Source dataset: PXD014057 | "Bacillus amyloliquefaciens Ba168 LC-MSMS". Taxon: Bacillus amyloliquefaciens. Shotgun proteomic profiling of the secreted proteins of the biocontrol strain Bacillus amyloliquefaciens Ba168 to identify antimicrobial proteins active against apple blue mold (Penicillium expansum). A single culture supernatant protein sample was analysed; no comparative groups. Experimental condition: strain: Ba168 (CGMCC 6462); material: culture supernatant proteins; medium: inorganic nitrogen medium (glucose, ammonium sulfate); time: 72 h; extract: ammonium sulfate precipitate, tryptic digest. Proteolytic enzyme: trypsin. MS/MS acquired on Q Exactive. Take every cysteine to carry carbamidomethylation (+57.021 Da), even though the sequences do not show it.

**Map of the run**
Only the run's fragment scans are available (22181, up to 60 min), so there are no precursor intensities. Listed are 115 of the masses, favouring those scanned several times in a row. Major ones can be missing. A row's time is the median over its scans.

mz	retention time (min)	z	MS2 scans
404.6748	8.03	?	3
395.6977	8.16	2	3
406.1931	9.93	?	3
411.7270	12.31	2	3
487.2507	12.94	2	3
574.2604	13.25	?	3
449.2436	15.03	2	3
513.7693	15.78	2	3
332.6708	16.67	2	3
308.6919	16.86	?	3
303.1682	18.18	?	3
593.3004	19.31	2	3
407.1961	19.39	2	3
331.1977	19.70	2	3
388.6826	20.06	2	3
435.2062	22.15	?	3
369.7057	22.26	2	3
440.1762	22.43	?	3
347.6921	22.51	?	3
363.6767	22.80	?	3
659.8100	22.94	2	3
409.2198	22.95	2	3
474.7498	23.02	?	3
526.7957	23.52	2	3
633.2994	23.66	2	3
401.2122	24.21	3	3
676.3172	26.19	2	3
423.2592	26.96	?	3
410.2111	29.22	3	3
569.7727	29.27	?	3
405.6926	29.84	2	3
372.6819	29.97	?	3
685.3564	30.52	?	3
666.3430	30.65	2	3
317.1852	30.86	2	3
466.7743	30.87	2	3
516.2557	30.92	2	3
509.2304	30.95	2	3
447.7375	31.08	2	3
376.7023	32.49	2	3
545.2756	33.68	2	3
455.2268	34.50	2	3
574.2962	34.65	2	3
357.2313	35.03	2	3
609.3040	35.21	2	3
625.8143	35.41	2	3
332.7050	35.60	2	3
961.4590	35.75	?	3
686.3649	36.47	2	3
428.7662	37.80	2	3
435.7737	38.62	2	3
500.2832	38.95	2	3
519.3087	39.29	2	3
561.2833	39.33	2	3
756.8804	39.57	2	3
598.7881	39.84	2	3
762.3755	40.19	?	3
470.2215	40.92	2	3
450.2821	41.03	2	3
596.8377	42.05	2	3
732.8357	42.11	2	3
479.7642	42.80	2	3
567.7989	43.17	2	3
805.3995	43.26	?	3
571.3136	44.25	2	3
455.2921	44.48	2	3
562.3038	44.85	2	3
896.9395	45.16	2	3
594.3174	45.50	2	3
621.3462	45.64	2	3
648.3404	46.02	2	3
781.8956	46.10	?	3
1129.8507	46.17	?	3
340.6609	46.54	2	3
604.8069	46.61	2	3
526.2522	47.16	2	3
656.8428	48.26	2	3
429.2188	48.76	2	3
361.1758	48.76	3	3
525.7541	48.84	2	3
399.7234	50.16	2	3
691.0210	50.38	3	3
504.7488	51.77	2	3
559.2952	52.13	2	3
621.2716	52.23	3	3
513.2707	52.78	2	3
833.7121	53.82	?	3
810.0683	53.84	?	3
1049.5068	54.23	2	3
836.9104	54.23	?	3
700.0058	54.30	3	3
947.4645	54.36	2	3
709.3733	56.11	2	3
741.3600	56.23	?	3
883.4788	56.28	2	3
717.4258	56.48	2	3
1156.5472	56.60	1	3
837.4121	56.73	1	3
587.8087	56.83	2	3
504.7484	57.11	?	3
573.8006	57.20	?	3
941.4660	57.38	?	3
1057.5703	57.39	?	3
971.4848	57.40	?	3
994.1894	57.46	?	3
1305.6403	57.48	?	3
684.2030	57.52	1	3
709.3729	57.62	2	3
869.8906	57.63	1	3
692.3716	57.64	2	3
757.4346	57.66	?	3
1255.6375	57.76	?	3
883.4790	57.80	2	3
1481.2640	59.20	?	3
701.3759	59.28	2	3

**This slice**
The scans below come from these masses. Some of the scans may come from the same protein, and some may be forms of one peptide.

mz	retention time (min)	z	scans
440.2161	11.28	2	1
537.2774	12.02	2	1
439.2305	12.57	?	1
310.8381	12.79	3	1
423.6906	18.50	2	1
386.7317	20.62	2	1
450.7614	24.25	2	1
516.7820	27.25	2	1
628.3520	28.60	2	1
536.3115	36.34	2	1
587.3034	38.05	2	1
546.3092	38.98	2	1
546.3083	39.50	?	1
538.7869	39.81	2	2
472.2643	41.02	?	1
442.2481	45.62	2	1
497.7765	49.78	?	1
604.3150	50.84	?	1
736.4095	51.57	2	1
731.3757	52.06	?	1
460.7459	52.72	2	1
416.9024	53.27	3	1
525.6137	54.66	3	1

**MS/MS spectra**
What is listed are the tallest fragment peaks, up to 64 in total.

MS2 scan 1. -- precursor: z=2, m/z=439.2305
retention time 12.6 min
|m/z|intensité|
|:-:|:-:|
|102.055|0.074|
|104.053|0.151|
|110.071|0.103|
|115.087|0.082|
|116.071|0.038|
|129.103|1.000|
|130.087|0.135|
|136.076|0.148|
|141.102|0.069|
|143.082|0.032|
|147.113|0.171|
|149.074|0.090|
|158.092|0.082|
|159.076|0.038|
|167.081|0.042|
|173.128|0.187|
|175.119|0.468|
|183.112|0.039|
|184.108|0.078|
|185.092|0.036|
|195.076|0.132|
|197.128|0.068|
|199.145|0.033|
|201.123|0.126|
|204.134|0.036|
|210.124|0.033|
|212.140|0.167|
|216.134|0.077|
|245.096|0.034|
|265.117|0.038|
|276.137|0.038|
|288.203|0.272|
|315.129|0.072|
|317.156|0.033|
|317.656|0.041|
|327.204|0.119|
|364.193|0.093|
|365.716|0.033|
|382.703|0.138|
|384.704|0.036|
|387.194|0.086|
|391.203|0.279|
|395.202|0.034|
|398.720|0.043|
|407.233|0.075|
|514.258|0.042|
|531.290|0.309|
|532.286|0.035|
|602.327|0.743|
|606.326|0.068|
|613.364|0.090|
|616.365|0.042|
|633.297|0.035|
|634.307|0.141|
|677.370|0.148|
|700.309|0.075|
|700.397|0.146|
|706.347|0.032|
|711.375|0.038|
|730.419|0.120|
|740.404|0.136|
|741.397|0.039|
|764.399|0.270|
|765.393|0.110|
Shortlist:
1. M[+15.9949]KANEIR [98%]
From: Large ribosomal subunit protein uL29 (rpmC, V5ISF9)
Ions assigned:
  102.055 imm E
  104.053 imm M
  158.092 y1-17
  175.119 y1
  212.140 b2-64
  276.137 b2
  288.203 y2
  315.129 int ANE
  365.716 y6^2
  407.233 parent-64^2
  514.258 y4-17
  531.290 y4
  602.327 y5
  730.419 y6

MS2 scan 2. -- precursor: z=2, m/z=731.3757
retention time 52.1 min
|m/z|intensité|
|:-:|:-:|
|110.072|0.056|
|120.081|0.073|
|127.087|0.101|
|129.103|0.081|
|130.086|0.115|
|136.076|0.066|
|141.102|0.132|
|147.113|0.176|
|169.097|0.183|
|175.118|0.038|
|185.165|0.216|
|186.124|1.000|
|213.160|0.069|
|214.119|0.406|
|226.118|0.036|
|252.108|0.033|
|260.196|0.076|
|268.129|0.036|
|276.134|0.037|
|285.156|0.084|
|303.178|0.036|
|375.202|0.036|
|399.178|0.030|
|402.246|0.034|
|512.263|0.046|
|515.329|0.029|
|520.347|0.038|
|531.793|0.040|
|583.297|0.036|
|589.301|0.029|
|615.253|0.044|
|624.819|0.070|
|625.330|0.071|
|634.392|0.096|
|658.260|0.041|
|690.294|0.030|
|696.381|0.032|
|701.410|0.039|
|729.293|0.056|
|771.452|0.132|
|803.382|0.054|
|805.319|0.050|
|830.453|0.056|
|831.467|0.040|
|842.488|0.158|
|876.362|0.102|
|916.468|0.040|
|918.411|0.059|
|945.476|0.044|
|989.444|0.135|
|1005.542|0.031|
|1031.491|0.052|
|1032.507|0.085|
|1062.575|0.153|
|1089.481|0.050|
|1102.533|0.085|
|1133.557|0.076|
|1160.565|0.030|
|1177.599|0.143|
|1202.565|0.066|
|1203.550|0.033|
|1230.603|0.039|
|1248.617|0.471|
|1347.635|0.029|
Shortlist:
1. NVADGYAHNFLIK [99%]
From: Large ribosomal subunit protein bL9 (rplI, A0A9Q3LL88)
Ions assigned:
  110.072 imm H
  120.081 imm F
  129.103 y1-18
  130.086 y1-17
  136.076 imm Y
  147.113 y1
  186.124 a2
  214.119 b2
  252.108 int HN
  260.196 y2
  268.129 b3-17
  285.156 b3
  375.202 int NFL
  399.178 int HNF
  512.263 int HNFL
  520.347 y4
  531.793 y9^2
  589.301 y10^2
  624.819 y11^2
  634.392 y5
  771.452 y6
  842.488 y7
  1005.542 y8
  1062.575 y9
  1089.481 b10
  1160.565 y10-17
  1177.599 y10
  1202.565 b11

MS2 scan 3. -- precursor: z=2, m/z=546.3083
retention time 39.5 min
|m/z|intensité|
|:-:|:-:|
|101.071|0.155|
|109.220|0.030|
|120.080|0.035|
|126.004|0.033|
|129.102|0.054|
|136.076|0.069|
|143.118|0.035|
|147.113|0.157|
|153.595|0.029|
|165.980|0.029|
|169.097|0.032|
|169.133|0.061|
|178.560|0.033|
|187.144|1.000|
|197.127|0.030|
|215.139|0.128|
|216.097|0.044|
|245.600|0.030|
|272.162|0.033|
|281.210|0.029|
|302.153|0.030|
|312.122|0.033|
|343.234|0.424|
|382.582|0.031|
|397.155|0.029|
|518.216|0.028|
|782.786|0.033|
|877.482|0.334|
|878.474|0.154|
Shortlist:
1. TLGYTNVPVK [90%]
From: Large ribosomal subunit protein bL9 (rplI, A0A9Q3LL88)
Ions assigned:
  129.102 y1-18
  136.076 imm Y
  147.113 y1
  187.144 a2
  197.127 b2-18
  215.139 b2
  216.097 int TN
  272.162 b3
  343.234 y3
  877.482 y8

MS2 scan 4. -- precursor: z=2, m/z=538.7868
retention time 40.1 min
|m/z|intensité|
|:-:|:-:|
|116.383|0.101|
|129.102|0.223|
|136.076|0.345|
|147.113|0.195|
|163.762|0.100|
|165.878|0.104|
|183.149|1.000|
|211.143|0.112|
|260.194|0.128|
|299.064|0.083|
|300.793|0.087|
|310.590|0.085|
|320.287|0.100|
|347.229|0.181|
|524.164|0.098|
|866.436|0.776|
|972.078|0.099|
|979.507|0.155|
Shortlist:
1. PIGTMTESLK [99%]
From: DNA starvation/stationary phase protection protein (PV946_04850, A0AAP3YCC2)
Ions assigned:
  129.102 y1-18
  147.113 y1
  183.149 a2
  211.143 b2
  260.194 y2
  347.229 y3
  866.436 y8
  979.507 y9

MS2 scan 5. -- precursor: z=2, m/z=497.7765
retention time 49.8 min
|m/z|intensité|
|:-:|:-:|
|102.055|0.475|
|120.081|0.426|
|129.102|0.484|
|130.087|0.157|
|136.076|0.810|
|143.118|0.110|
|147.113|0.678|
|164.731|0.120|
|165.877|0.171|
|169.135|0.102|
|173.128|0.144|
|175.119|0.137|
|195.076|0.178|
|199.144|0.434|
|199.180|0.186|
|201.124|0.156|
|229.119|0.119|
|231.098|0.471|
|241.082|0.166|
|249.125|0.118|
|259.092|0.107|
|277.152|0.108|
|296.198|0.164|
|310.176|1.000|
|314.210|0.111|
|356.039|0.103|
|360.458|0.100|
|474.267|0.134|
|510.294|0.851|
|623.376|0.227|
Shortlist:
1. EEIISIYK [98%]
From: Phenylalanine--tRNA ligase beta subunit (pheT, A0AAP7N7C1)
Ions assigned:
  102.055 a1
  129.102 y1-18
  130.087 y1-17
  136.076 imm Y
  147.113 y1
  173.128 int IS-28
  201.124 int IS
  231.098 a2
  241.082 b2-18
  259.092 b2
  277.152 int IY
  296.198 int IIS-18
  310.176 y2
  314.210 int IIS
  510.294 y4
  623.376 y5

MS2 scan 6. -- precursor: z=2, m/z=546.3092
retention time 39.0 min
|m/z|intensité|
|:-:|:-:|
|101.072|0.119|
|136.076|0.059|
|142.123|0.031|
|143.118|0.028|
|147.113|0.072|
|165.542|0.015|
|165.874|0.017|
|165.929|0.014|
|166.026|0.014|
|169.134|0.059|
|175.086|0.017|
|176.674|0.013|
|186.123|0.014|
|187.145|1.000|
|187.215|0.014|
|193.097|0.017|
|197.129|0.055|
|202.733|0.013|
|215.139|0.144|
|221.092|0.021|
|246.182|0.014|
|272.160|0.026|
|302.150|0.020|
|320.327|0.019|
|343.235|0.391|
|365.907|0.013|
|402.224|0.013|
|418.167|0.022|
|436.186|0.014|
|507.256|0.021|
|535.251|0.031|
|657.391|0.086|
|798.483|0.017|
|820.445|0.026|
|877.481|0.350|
Same precursor as scan 3. Recurring here: scan 3's b2, b3, y1, y3 and y8.
Shortlist:
1. TLGYTNVPVK [99%]
From: Large ribosomal subunit protein bL9 (rplI, A0A9Q3LL88)
Ions assigned:
  136.076 imm Y
  147.113 y1
  187.145 a2
  193.097 int GY-28
  197.129 b2-18
  215.139 b2
  221.092 int GY
  246.182 y2
  272.160 b3
  343.235 y3
  402.224 y7-17^2
  436.186 int GYTN
  657.391 y6
  877.481 y8

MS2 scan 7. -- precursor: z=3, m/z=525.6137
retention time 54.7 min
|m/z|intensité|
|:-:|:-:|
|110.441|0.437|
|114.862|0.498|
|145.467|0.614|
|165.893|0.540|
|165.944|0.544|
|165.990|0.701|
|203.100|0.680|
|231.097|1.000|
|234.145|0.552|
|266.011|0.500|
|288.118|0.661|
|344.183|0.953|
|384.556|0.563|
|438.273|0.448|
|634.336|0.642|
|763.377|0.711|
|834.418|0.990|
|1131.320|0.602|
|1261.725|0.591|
Shortlist:
1. TELINAVAEASELSK [90%]
From: DNA-binding protein (hbs, A0A0D7XQI0)
Ions assigned:
  203.100 a2
  231.097 b2
  234.145 y2
  288.118 int EAS
  344.183 b3
  634.336 y6
  763.377 y7
  834.418 y8

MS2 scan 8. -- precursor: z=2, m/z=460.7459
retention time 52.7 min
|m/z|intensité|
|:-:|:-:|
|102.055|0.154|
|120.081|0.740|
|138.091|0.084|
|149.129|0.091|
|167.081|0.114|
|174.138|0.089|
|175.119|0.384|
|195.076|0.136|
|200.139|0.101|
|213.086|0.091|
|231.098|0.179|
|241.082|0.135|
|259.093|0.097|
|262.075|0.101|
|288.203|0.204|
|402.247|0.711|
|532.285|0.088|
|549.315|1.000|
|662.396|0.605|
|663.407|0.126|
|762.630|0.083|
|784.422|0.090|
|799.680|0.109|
Shortlist:
1. EELFNLR [99%]
From: Large ribosomal subunit protein uL29 (rpmC, V5ISF9)
Ions assigned:
  102.055 a1
  120.081 imm F
  175.119 y1
  231.098 a2
  241.082 b2-18
  259.093 b2
  288.203 y2
  402.247 y3
  532.285 y4-17
  549.315 y4
  662.396 y5

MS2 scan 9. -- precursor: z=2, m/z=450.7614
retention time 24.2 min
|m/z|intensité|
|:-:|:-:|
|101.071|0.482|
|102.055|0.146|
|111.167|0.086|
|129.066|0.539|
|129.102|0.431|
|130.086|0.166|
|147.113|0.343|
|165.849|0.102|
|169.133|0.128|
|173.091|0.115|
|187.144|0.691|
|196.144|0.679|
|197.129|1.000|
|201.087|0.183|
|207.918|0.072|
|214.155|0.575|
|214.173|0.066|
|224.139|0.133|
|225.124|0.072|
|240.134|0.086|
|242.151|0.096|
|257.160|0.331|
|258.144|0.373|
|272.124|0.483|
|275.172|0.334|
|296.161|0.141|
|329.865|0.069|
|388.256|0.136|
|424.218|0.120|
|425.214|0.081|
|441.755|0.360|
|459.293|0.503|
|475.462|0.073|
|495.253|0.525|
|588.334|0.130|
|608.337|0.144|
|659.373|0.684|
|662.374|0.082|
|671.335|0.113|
Shortlist:
1. QIAEALQK [99%]
From: Large ribosomal subunit protein bL9 (rplI, A0A9Q3LL88)
Ions assigned:
  101.071 a1
  102.055 imm E
  129.102 y1-18
  130.086 y1-17
  147.113 y1
  173.091 int AE-28
  201.087 int AE
  214.155 a2
  224.139 b2-18
  225.124 b2-17
  242.151 b2
  257.160 y2-18
  258.144 y2-17
  272.124 int AEA
  275.172 y2
  296.161 b3-17
  388.256 y3
  424.218 b4-18
  441.755 parent-18^2
  459.293 y4
  495.253 b5-18
  588.334 y5
  608.337 b6-18
  659.373 y6

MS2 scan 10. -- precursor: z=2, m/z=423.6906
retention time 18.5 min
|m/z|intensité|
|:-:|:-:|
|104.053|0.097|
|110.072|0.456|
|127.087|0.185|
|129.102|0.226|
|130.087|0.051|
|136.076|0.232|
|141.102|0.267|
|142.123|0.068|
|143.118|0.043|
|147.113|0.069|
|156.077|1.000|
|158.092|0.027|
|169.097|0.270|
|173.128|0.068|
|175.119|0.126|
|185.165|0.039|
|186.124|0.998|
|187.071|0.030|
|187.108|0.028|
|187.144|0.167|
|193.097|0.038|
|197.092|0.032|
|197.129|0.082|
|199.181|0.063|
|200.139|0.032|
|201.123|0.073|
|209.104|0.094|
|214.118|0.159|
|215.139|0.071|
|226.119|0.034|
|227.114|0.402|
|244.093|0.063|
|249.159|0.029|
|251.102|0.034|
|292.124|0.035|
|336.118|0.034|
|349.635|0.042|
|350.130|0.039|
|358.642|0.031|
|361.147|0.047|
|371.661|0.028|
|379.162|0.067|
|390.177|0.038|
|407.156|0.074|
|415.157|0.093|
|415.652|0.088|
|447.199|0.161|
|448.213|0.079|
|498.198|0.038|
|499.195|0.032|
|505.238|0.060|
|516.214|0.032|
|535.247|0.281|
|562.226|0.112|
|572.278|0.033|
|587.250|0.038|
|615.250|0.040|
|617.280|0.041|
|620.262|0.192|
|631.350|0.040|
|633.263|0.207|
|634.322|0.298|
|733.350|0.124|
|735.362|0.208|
Relative to scan 2, this peptide measures about 615.37 Da lighter. Shared peaks include that scan's b2. Moved by the same mass: scan 2's y6 to 156.077 (y1 here), y7 to 227.114 (y2 here), y8 to 390.177 (y3 here), y9 to 447.199 (y4 here), y10 to 562.226 (y5 here).
Shortlist:
1. NVADGYAH [99%]
From: Large ribosomal subunit protein bL9 (rplI, A0A9Q3LL88)
Ions assigned:
  110.072 imm H
  136.076 imm Y
  156.077 y1
  186.124 a2
  187.071 int AD
  197.092 b2-17
  209.104 y2-18
  214.118 b2
  227.114 y2
  244.093 int ADG
  336.118 int DGY
  390.177 y3
  407.156 int ADGY
  447.199 y4
  562.226 y5
  615.250 y6-18
  620.262 b6
  633.263 y6

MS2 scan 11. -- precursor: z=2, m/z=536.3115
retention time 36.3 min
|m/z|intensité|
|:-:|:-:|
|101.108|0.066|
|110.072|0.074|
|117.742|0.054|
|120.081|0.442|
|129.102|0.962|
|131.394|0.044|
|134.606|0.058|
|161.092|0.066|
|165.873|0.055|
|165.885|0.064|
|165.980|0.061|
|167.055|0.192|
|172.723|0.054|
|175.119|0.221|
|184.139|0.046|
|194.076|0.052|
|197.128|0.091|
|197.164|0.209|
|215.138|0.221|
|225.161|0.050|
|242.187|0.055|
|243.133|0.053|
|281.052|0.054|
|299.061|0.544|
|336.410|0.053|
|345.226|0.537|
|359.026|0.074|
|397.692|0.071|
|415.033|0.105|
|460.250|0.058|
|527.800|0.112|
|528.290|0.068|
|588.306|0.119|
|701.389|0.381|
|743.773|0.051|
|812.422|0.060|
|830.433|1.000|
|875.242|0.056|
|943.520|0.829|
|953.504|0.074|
Shortlist:
1. KLELQDGIR [99%]
From: Large ribosomal subunit protein bL9 (rplI, A0A9Q3LL88)
Ions assigned:
  101.108 a1
  175.119 y1
  215.138 int LE-28
  225.161 b2-17
  242.187 b2
  243.133 int LE
  345.226 y3
  460.250 y4
  527.800 parent-17^2
  588.306 y5
  701.389 y6
  812.422 y7-18
  830.433 y7
  943.520 y8

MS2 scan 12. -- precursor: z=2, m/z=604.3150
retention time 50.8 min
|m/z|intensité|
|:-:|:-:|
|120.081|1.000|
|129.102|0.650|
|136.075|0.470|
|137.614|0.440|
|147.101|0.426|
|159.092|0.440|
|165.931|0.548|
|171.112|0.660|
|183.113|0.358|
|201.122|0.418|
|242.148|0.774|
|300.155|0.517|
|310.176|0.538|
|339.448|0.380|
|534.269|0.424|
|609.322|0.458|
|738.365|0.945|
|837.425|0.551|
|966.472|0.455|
Shortlist:
1. AGIEVEGIEYK [99%]
From: Phenylalanine--tRNA ligase beta subunit (pheT, A0AAP7N7C1)
Ions assigned:
  129.102 y1-18
  136.075 imm Y
  171.112 int GI
  242.148 b3
  300.155 int GIE
  310.176 y2
  609.322 y5
  738.365 y6
  837.425 y7
  966.472 y8

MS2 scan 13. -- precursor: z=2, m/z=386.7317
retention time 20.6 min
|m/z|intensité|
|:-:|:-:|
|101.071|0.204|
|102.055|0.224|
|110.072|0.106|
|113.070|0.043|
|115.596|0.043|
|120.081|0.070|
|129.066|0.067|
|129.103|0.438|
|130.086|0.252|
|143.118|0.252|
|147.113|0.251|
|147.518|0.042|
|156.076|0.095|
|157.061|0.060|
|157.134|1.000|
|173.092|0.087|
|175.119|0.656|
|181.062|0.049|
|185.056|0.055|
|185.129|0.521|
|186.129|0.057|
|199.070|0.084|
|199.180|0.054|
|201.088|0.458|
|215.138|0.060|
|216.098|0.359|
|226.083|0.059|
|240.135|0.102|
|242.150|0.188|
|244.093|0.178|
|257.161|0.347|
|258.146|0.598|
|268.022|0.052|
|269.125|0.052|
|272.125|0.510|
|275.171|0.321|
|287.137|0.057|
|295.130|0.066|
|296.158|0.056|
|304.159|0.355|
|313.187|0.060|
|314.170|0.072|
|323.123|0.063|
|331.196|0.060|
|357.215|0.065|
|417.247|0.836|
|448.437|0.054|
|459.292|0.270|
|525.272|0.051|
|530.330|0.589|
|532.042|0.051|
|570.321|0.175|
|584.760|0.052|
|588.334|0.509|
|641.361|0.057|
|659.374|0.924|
Against scan 9, this peptide measures about 128.06 Da lighter. Shared peaks include scan 9's y1, y2, y4, y5 and y6.
Shortlist:
1. IAEALQK [65%]
2. LAEALQK [35%]
These differ only by I and L, which have the same mass.
From: Large ribosomal subunit protein bL9 (rplI, A0A9Q3LL88)
Ions assigned (top candidate):
  101.071 imm Q
  102.055 imm E
  129.103 y1-18
  130.086 y1-17
  147.113 y1
  157.134 a2
  173.092 int AE-28
  185.129 b2
  201.088 int AE
  242.150 int LQ
  257.161 y2-18
  258.146 y2-17
  272.125 int AEA
  275.171 y2
  296.158 b3-18
  313.187 int ALQ
  314.170 b3
  459.292 y4
  570.321 y5-18
  588.334 y5
  641.361 y6-18
  659.374 y6

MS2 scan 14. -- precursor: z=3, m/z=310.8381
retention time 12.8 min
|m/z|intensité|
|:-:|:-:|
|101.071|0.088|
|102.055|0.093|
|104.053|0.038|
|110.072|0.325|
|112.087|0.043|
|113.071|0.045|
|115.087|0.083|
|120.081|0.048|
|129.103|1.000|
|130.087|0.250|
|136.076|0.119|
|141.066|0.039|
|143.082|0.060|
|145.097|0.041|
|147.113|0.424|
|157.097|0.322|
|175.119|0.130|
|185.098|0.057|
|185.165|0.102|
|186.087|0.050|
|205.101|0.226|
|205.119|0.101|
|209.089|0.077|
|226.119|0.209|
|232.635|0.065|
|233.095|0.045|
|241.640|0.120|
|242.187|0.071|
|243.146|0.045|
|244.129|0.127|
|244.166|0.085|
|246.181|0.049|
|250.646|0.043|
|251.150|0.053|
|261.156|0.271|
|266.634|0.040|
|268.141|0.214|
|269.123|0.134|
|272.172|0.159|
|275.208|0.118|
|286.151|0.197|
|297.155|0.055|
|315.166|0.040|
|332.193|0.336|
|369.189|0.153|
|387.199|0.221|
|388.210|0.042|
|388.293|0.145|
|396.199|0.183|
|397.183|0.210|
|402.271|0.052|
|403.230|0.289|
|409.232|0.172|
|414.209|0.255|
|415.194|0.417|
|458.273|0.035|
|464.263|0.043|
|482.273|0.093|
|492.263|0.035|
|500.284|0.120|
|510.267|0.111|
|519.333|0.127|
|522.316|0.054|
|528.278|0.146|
Shortlist:
1. EREIAANK [99%]
From: Large ribosomal subunit protein uL29 (rpmC, V5ISF9)
Ions assigned:
  102.055 a1
  112.087 imm R-17
  129.103 y1-18
  130.087 y1-17
  147.113 y1
  243.146 y2-18
  244.129 y2-17
  261.156 y2
  268.141 b2-18
  269.123 b2-17
  286.151 b2
  315.166 y3-17
  332.193 y3
  387.199 a3
  397.183 b3-18
  403.230 y4
  415.194 b3
  500.284 a4
  510.267 b4-18
  528.278 b4

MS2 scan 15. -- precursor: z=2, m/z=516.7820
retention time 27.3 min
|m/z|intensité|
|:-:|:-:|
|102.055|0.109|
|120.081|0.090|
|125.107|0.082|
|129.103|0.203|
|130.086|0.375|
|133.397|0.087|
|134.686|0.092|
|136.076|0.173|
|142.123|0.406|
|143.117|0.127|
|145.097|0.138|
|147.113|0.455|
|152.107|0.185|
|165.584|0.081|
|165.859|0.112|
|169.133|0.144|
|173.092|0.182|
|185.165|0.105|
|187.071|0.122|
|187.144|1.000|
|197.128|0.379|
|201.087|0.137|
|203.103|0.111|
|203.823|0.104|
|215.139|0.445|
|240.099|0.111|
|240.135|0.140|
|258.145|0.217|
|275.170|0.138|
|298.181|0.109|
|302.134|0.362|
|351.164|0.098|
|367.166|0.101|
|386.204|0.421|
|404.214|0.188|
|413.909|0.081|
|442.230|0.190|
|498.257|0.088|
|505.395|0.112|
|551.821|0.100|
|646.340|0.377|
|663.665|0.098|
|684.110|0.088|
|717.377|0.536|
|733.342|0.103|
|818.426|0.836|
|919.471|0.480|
Shortlist:
1. LTTAEIEQK [99%]
From: Large ribosomal subunit protein uL29 (rpmC, V5ISF9)
Ions assigned:
  102.055 imm E
  129.103 y1-18
  130.086 y1-17
  145.097 int TA-28
  147.113 y1
  173.092 int TA
  187.144 a2
  197.128 b2-18
  201.087 int AE
  203.103 int TT
  215.139 b2
  258.145 y2-17
  275.170 y2
  302.134 int TAE
  386.204 y3-18
  404.214 y3
  498.257 b5-18
  646.340 y5
  717.377 y6
  818.426 y7
  919.471 y8

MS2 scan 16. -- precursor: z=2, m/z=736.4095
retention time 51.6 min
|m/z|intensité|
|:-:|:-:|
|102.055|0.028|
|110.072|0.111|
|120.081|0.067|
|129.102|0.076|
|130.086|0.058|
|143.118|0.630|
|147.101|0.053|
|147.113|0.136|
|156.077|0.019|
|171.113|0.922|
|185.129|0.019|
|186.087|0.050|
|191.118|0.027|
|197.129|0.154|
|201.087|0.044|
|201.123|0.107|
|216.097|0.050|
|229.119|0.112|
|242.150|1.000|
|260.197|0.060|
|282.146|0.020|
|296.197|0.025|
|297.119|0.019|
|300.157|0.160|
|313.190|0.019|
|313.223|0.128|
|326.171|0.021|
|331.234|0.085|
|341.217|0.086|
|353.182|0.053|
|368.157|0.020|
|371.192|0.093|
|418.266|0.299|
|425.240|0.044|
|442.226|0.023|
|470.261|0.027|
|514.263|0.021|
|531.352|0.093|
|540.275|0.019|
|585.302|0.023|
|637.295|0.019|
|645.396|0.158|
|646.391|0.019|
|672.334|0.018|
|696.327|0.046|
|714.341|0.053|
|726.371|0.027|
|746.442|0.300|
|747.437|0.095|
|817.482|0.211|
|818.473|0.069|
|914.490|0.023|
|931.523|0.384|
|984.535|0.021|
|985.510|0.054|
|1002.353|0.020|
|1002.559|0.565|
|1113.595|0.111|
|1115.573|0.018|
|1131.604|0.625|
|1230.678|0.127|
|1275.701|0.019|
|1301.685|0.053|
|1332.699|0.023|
Shortlist:
1. GLAVEANATNISALK [99%]
From: Large ribosomal subunit protein bL9 (rplI, A0A9Q3LL88)
Ions assigned:
  102.055 imm E
  129.102 y1-18
  130.086 y1-17
  143.118 a2
  147.113 y1
  171.113 b2
  185.129 int LA
  186.087 int AN
  201.087 int EA
  201.123 int IS
  216.097 int TN
  229.119 int VE
  242.150 b3
  260.197 y2
  282.146 int AVE-18
  300.157 int AVE
  313.223 y3-18
  331.234 y3
  341.217 b4
  371.192 int AVEA
  418.266 y4
  470.261 b5
  531.352 y5
  645.396 y6
  726.371 b8
  746.442 y7
  817.482 y8
  914.490 y9-17
  931.523 y9
  1002.559 y10
  1113.595 y11-18
  1131.604 y11
  1230.678 y12

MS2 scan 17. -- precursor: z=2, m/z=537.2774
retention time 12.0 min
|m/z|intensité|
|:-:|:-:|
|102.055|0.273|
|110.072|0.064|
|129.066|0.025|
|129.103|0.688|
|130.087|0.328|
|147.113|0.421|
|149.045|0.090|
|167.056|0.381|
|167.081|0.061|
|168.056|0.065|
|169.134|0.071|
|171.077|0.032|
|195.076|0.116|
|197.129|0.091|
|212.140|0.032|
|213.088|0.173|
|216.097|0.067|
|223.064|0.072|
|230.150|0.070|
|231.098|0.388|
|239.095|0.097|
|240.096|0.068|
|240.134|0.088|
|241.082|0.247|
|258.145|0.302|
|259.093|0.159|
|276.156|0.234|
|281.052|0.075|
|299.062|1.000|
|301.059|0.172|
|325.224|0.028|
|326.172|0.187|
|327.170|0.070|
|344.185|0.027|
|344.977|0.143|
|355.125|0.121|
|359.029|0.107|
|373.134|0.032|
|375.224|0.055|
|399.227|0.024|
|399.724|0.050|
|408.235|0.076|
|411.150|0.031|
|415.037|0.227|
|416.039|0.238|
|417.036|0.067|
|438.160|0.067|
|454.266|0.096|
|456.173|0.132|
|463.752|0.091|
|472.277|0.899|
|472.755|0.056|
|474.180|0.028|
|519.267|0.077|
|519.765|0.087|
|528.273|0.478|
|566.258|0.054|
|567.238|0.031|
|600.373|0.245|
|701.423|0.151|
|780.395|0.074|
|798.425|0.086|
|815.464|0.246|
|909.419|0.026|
Shortlist:
1. EENTKPVEK [99%]
From: Phenylalanine--tRNA ligase beta subunit (pheT, A0AAP7N7C1)
Ions assigned:
  102.055 a1
  129.103 y1-18
  130.087 y1-17
  147.113 y1
  169.134 int PV-28
  197.129 int PV
  212.140 int TK-18
  216.097 int NT
  230.150 int TK
  231.098 a2
  241.082 b2-18
  258.145 y2-18
  259.093 b2
  276.156 y2
  325.224 int KPV
  326.172 int PVE
  355.125 b3-18
  373.134 b3
  375.224 y3
  399.227 y7-18^2
  399.724 y7-17^2
  408.235 y7^2
  454.266 y4-18
  456.173 b4-18
  463.752 y8-18^2
  472.277 y4
  472.755 y8^2
  474.180 b4
  528.273 parent-18^2
  600.373 y5
  701.423 y6
  780.395 b7-18
  815.464 y7

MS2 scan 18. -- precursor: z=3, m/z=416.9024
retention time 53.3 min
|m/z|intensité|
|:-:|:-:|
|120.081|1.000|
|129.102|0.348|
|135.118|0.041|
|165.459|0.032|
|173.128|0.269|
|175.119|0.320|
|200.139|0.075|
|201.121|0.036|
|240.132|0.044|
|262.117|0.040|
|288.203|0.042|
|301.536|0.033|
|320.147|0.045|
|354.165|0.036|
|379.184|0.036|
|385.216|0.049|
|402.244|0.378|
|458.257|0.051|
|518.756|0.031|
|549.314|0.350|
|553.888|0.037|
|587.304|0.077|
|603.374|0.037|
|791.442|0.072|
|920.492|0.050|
Relative to scan 8, the neutral mass is about 328.21 Da heavier. Shared peaks include that scan's y1, y2, y3 and y4. Shifted by that mass: that scan's b2 to 587.304 (b5 here).
Shortlist:
1. SLKEELFNLR [99%]
From: Large ribosomal subunit protein uL29 (rpmC, V5ISF9)
Ions assigned:
  120.081 imm F
  173.128 a2
  175.119 y1
  201.121 b2
  262.117 int FN
  288.203 y2
  385.216 y3-17
  402.244 y3
  458.257 b4
  549.314 y4
  587.304 b5
  791.442 y6
  920.492 y7

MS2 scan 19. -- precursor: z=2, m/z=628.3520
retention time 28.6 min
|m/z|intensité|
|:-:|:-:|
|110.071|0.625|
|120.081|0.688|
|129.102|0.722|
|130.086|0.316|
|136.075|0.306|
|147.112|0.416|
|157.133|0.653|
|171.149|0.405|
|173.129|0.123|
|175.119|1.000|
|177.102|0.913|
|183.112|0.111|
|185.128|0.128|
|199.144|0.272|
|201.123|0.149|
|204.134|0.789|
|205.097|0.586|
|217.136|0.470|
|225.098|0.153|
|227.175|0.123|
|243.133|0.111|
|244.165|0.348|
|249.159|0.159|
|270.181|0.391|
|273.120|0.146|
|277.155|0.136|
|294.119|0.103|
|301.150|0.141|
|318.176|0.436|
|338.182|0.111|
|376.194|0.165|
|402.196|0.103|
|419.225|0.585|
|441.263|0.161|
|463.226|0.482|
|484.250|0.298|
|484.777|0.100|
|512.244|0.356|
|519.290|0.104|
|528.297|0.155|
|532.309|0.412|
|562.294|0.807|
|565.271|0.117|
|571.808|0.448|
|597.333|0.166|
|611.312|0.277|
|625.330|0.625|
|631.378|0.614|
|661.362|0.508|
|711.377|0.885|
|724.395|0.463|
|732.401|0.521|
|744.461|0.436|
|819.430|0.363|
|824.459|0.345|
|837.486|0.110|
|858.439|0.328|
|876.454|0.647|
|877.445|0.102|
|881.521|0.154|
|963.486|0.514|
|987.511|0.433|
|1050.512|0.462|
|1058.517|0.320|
Shortlist:
1. LSSSHLVITNGK [99%]
From: Phenylalanine--tRNA ligase beta subunit (pheT, A0AAP7N7C1)
Ions assigned:
  110.071 imm H
  129.102 y1-18
  130.086 y1-17
  147.112 y1
  173.129 a2
  183.112 b2-18
  201.123 b2
  204.134 y2
  273.120 int TNG
  301.150 y3-17
  318.176 y3
  338.182 int SHL
  402.196 y4-17
  419.225 y4
  441.263 y8^2
  484.250 a5
  484.777 y9^2
  512.244 b5
  519.290 y10-18^2
  528.297 y10^2
  532.309 y5
  571.808 y11^2
  597.333 a6
  625.330 b6
  631.378 y6
  724.395 b7
  744.461 y7
  837.486 b8
  881.521 y8

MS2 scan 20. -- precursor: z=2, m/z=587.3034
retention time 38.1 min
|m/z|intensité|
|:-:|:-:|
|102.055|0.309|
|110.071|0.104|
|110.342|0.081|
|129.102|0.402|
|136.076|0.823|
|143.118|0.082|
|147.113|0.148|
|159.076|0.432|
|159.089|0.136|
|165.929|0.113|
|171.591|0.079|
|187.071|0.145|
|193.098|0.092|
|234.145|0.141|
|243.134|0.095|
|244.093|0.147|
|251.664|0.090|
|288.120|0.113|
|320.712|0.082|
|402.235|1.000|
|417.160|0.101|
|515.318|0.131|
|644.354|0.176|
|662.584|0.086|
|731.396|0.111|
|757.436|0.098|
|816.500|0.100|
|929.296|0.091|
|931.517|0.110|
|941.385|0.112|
Shortlist:
1. TGEEIEIPASK [99%]
From: DNA-binding protein (hbs, A0A0D7XQI0)
Ions assigned:
  102.055 imm E
  129.102 y1-18
  147.113 y1
  159.076 b2
  187.071 int GE
  234.145 y2
  243.134 int EI
  288.120 b3
  402.235 y4
  417.160 b4
  515.318 y5
  644.354 y6
  757.436 y7

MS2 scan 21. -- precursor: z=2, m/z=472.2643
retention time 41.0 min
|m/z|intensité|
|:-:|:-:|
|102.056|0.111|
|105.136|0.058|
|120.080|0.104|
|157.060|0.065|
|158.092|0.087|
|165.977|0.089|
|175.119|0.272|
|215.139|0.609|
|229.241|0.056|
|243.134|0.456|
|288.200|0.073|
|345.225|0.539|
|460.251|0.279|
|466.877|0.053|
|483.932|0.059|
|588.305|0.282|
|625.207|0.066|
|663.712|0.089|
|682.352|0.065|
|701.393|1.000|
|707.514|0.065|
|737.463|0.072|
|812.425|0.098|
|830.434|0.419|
Compared with scan 11, this peptide measures about 128.09 Da lighter. Recurring here: that scan's y1, y3, y4, y5, y6 and y7.
Shortlist:
1. LELQDGIR [99%]
From: Large ribosomal subunit protein bL9 (rplI, A0A9Q3LL88)
Ions assigned:
  102.056 imm E
  158.092 y1-17
  175.119 y1
  215.139 a2
  243.134 b2
  288.200 y2
  345.225 y3
  460.251 y4
  588.305 y5
  701.393 y6
  812.425 y7-18
  830.434 y7

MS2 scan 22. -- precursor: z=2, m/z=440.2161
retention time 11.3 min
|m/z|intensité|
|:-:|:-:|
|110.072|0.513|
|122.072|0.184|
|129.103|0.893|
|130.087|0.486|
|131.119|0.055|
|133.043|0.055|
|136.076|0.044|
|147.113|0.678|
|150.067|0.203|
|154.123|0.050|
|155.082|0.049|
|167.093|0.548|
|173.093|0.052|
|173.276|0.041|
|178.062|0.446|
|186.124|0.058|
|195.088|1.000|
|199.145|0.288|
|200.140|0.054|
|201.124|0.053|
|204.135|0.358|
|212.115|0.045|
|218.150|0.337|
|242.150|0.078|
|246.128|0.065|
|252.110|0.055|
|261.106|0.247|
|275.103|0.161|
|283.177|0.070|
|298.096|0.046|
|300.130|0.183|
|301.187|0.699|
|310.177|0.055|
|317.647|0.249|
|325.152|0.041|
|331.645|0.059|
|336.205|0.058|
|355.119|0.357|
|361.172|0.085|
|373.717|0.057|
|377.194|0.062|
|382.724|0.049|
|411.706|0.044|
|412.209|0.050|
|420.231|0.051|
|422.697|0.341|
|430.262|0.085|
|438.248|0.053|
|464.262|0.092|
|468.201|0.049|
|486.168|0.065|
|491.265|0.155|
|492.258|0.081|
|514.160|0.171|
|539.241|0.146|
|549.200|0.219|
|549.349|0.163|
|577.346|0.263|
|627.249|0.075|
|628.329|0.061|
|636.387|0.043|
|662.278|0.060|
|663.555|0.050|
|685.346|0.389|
Shortlist:
1. GHGHCIAK [99%]
From: Acetoin:2,6-dichlorophenolindophenol oxidoreductase subunit alpha (acoA, A0AAP3YHP0)
Ions assigned:
  110.072 imm H
  129.103 y1-18
  130.087 y1-17
  133.043 imm C(cam)
  147.113 y1
  167.093 a2
  195.088 b2
  200.140 y2-18
  201.124 y2-17
  218.150 y2
  252.110 b3
  275.103 b5^2
  298.096 int HC
  331.645 b6^2
  355.119 int GHC
  411.706 y7^2
  468.201 int GHCI
  491.265 y4
  549.200 b5
  628.329 y5
  662.278 b6
  685.346 y6

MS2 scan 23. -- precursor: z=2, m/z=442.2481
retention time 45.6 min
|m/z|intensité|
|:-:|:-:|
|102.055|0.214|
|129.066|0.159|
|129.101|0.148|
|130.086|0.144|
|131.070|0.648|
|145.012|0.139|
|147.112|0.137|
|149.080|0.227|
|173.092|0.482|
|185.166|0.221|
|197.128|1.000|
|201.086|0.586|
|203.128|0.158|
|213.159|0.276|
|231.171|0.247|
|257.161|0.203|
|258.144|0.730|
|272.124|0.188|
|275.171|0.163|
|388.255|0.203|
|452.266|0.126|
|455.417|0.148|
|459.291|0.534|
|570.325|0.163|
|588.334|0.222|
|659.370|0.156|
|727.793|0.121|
Compared with scan 9, the neutral mass is about 17.03 Da lighter. Shared peaks include scan 9's y1, y2, y3, y4, y5 and y6.
Shortlist:
1. [-17.0265]-QIAEALQK [99%]
From: Large ribosomal subunit protein bL9 (rplI, A0A9Q3LL88)
Ions assigned:
  102.055 imm E
  129.101 y1-18
  130.086 y1-17
  147.112 y1
  173.092 int AE-28
  197.128 a2
  201.086 int AE
  257.161 y2-18
  258.144 y2-17
  272.124 int AEA
  275.171 y2
  388.255 y3
  459.291 y4
  570.325 y5-18
  588.334 y5
  659.370 y6

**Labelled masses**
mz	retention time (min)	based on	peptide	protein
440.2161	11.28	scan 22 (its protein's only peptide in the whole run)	GHGHCIAK	acoA (rests on one peptide)
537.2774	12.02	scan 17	EENTKPVEK	pheT
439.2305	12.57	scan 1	M[+15.9949]KANEIR	rpmC
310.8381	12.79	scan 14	EREIAANK	rpmC
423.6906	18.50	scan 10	NVADGYAH	rplI
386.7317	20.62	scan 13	IAEALQK (I or L uncertain)	rplI
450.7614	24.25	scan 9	QIAEALQK	rplI
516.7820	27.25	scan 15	LTTAEIEQK	rpmC
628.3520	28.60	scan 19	LSSSHLVITNGK	pheT
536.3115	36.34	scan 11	KLELQDGIR	rplI
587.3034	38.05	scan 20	TGEEIEIPASK	hbs
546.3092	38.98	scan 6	TLGYTNVPVK	rplI
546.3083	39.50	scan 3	TLGYTNVPVK	rplI
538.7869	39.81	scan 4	PIGTMTESLK	DNA starvation/stationary phase protection protein (A0AAP3YCC2)
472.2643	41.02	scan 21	LELQDGIR	rplI
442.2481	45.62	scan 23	[-17.0265]-QIAEALQK	rplI
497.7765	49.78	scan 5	EEIISIYK	pheT
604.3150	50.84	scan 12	AGIEVEGIEYK	pheT
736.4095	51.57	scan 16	GLAVEANATNISALK	rplI
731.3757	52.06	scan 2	NVADGYAHNFLIK	rplI
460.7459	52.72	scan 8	EELFNLR	rpmC
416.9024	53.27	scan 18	SLKEELFNLR	rpmC
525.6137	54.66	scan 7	TELINAVAEASELSK	hbs

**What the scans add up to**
- Scans 1, 8, 14, 15 and 18: 5 peptides of Large ribosomal subunit protein uL29 (rpmC, V5ISF9). These scans cover residues 1-7, 9-17, 20-29 and 59-66 of its 66 residues.
- Scans 2, 3, 6, 9, 10, 11, 13, 16, 21 and 23: 8 peptides of Large ribosomal subunit protein bL9 (rplI, A0A9Q3LL88). These scans cover residues 20-32, 34-48, 97-104 and 114-132 of its 149 residues.
- Scans 5, 12, 17 and 19: 4 peptides of Phenylalanine--tRNA ligase beta subunit (pheT, A0AAP7N7C1). These scans cover residues 29-39, 306-317, 432-439 and 589-597 of its 804 residues.
- Scans 7 and 20: 2 peptides of DNA-binding protein (hbs, A0A0D7XQI0). These scans cover residues 4-18 and 65-75 of its 92 residues.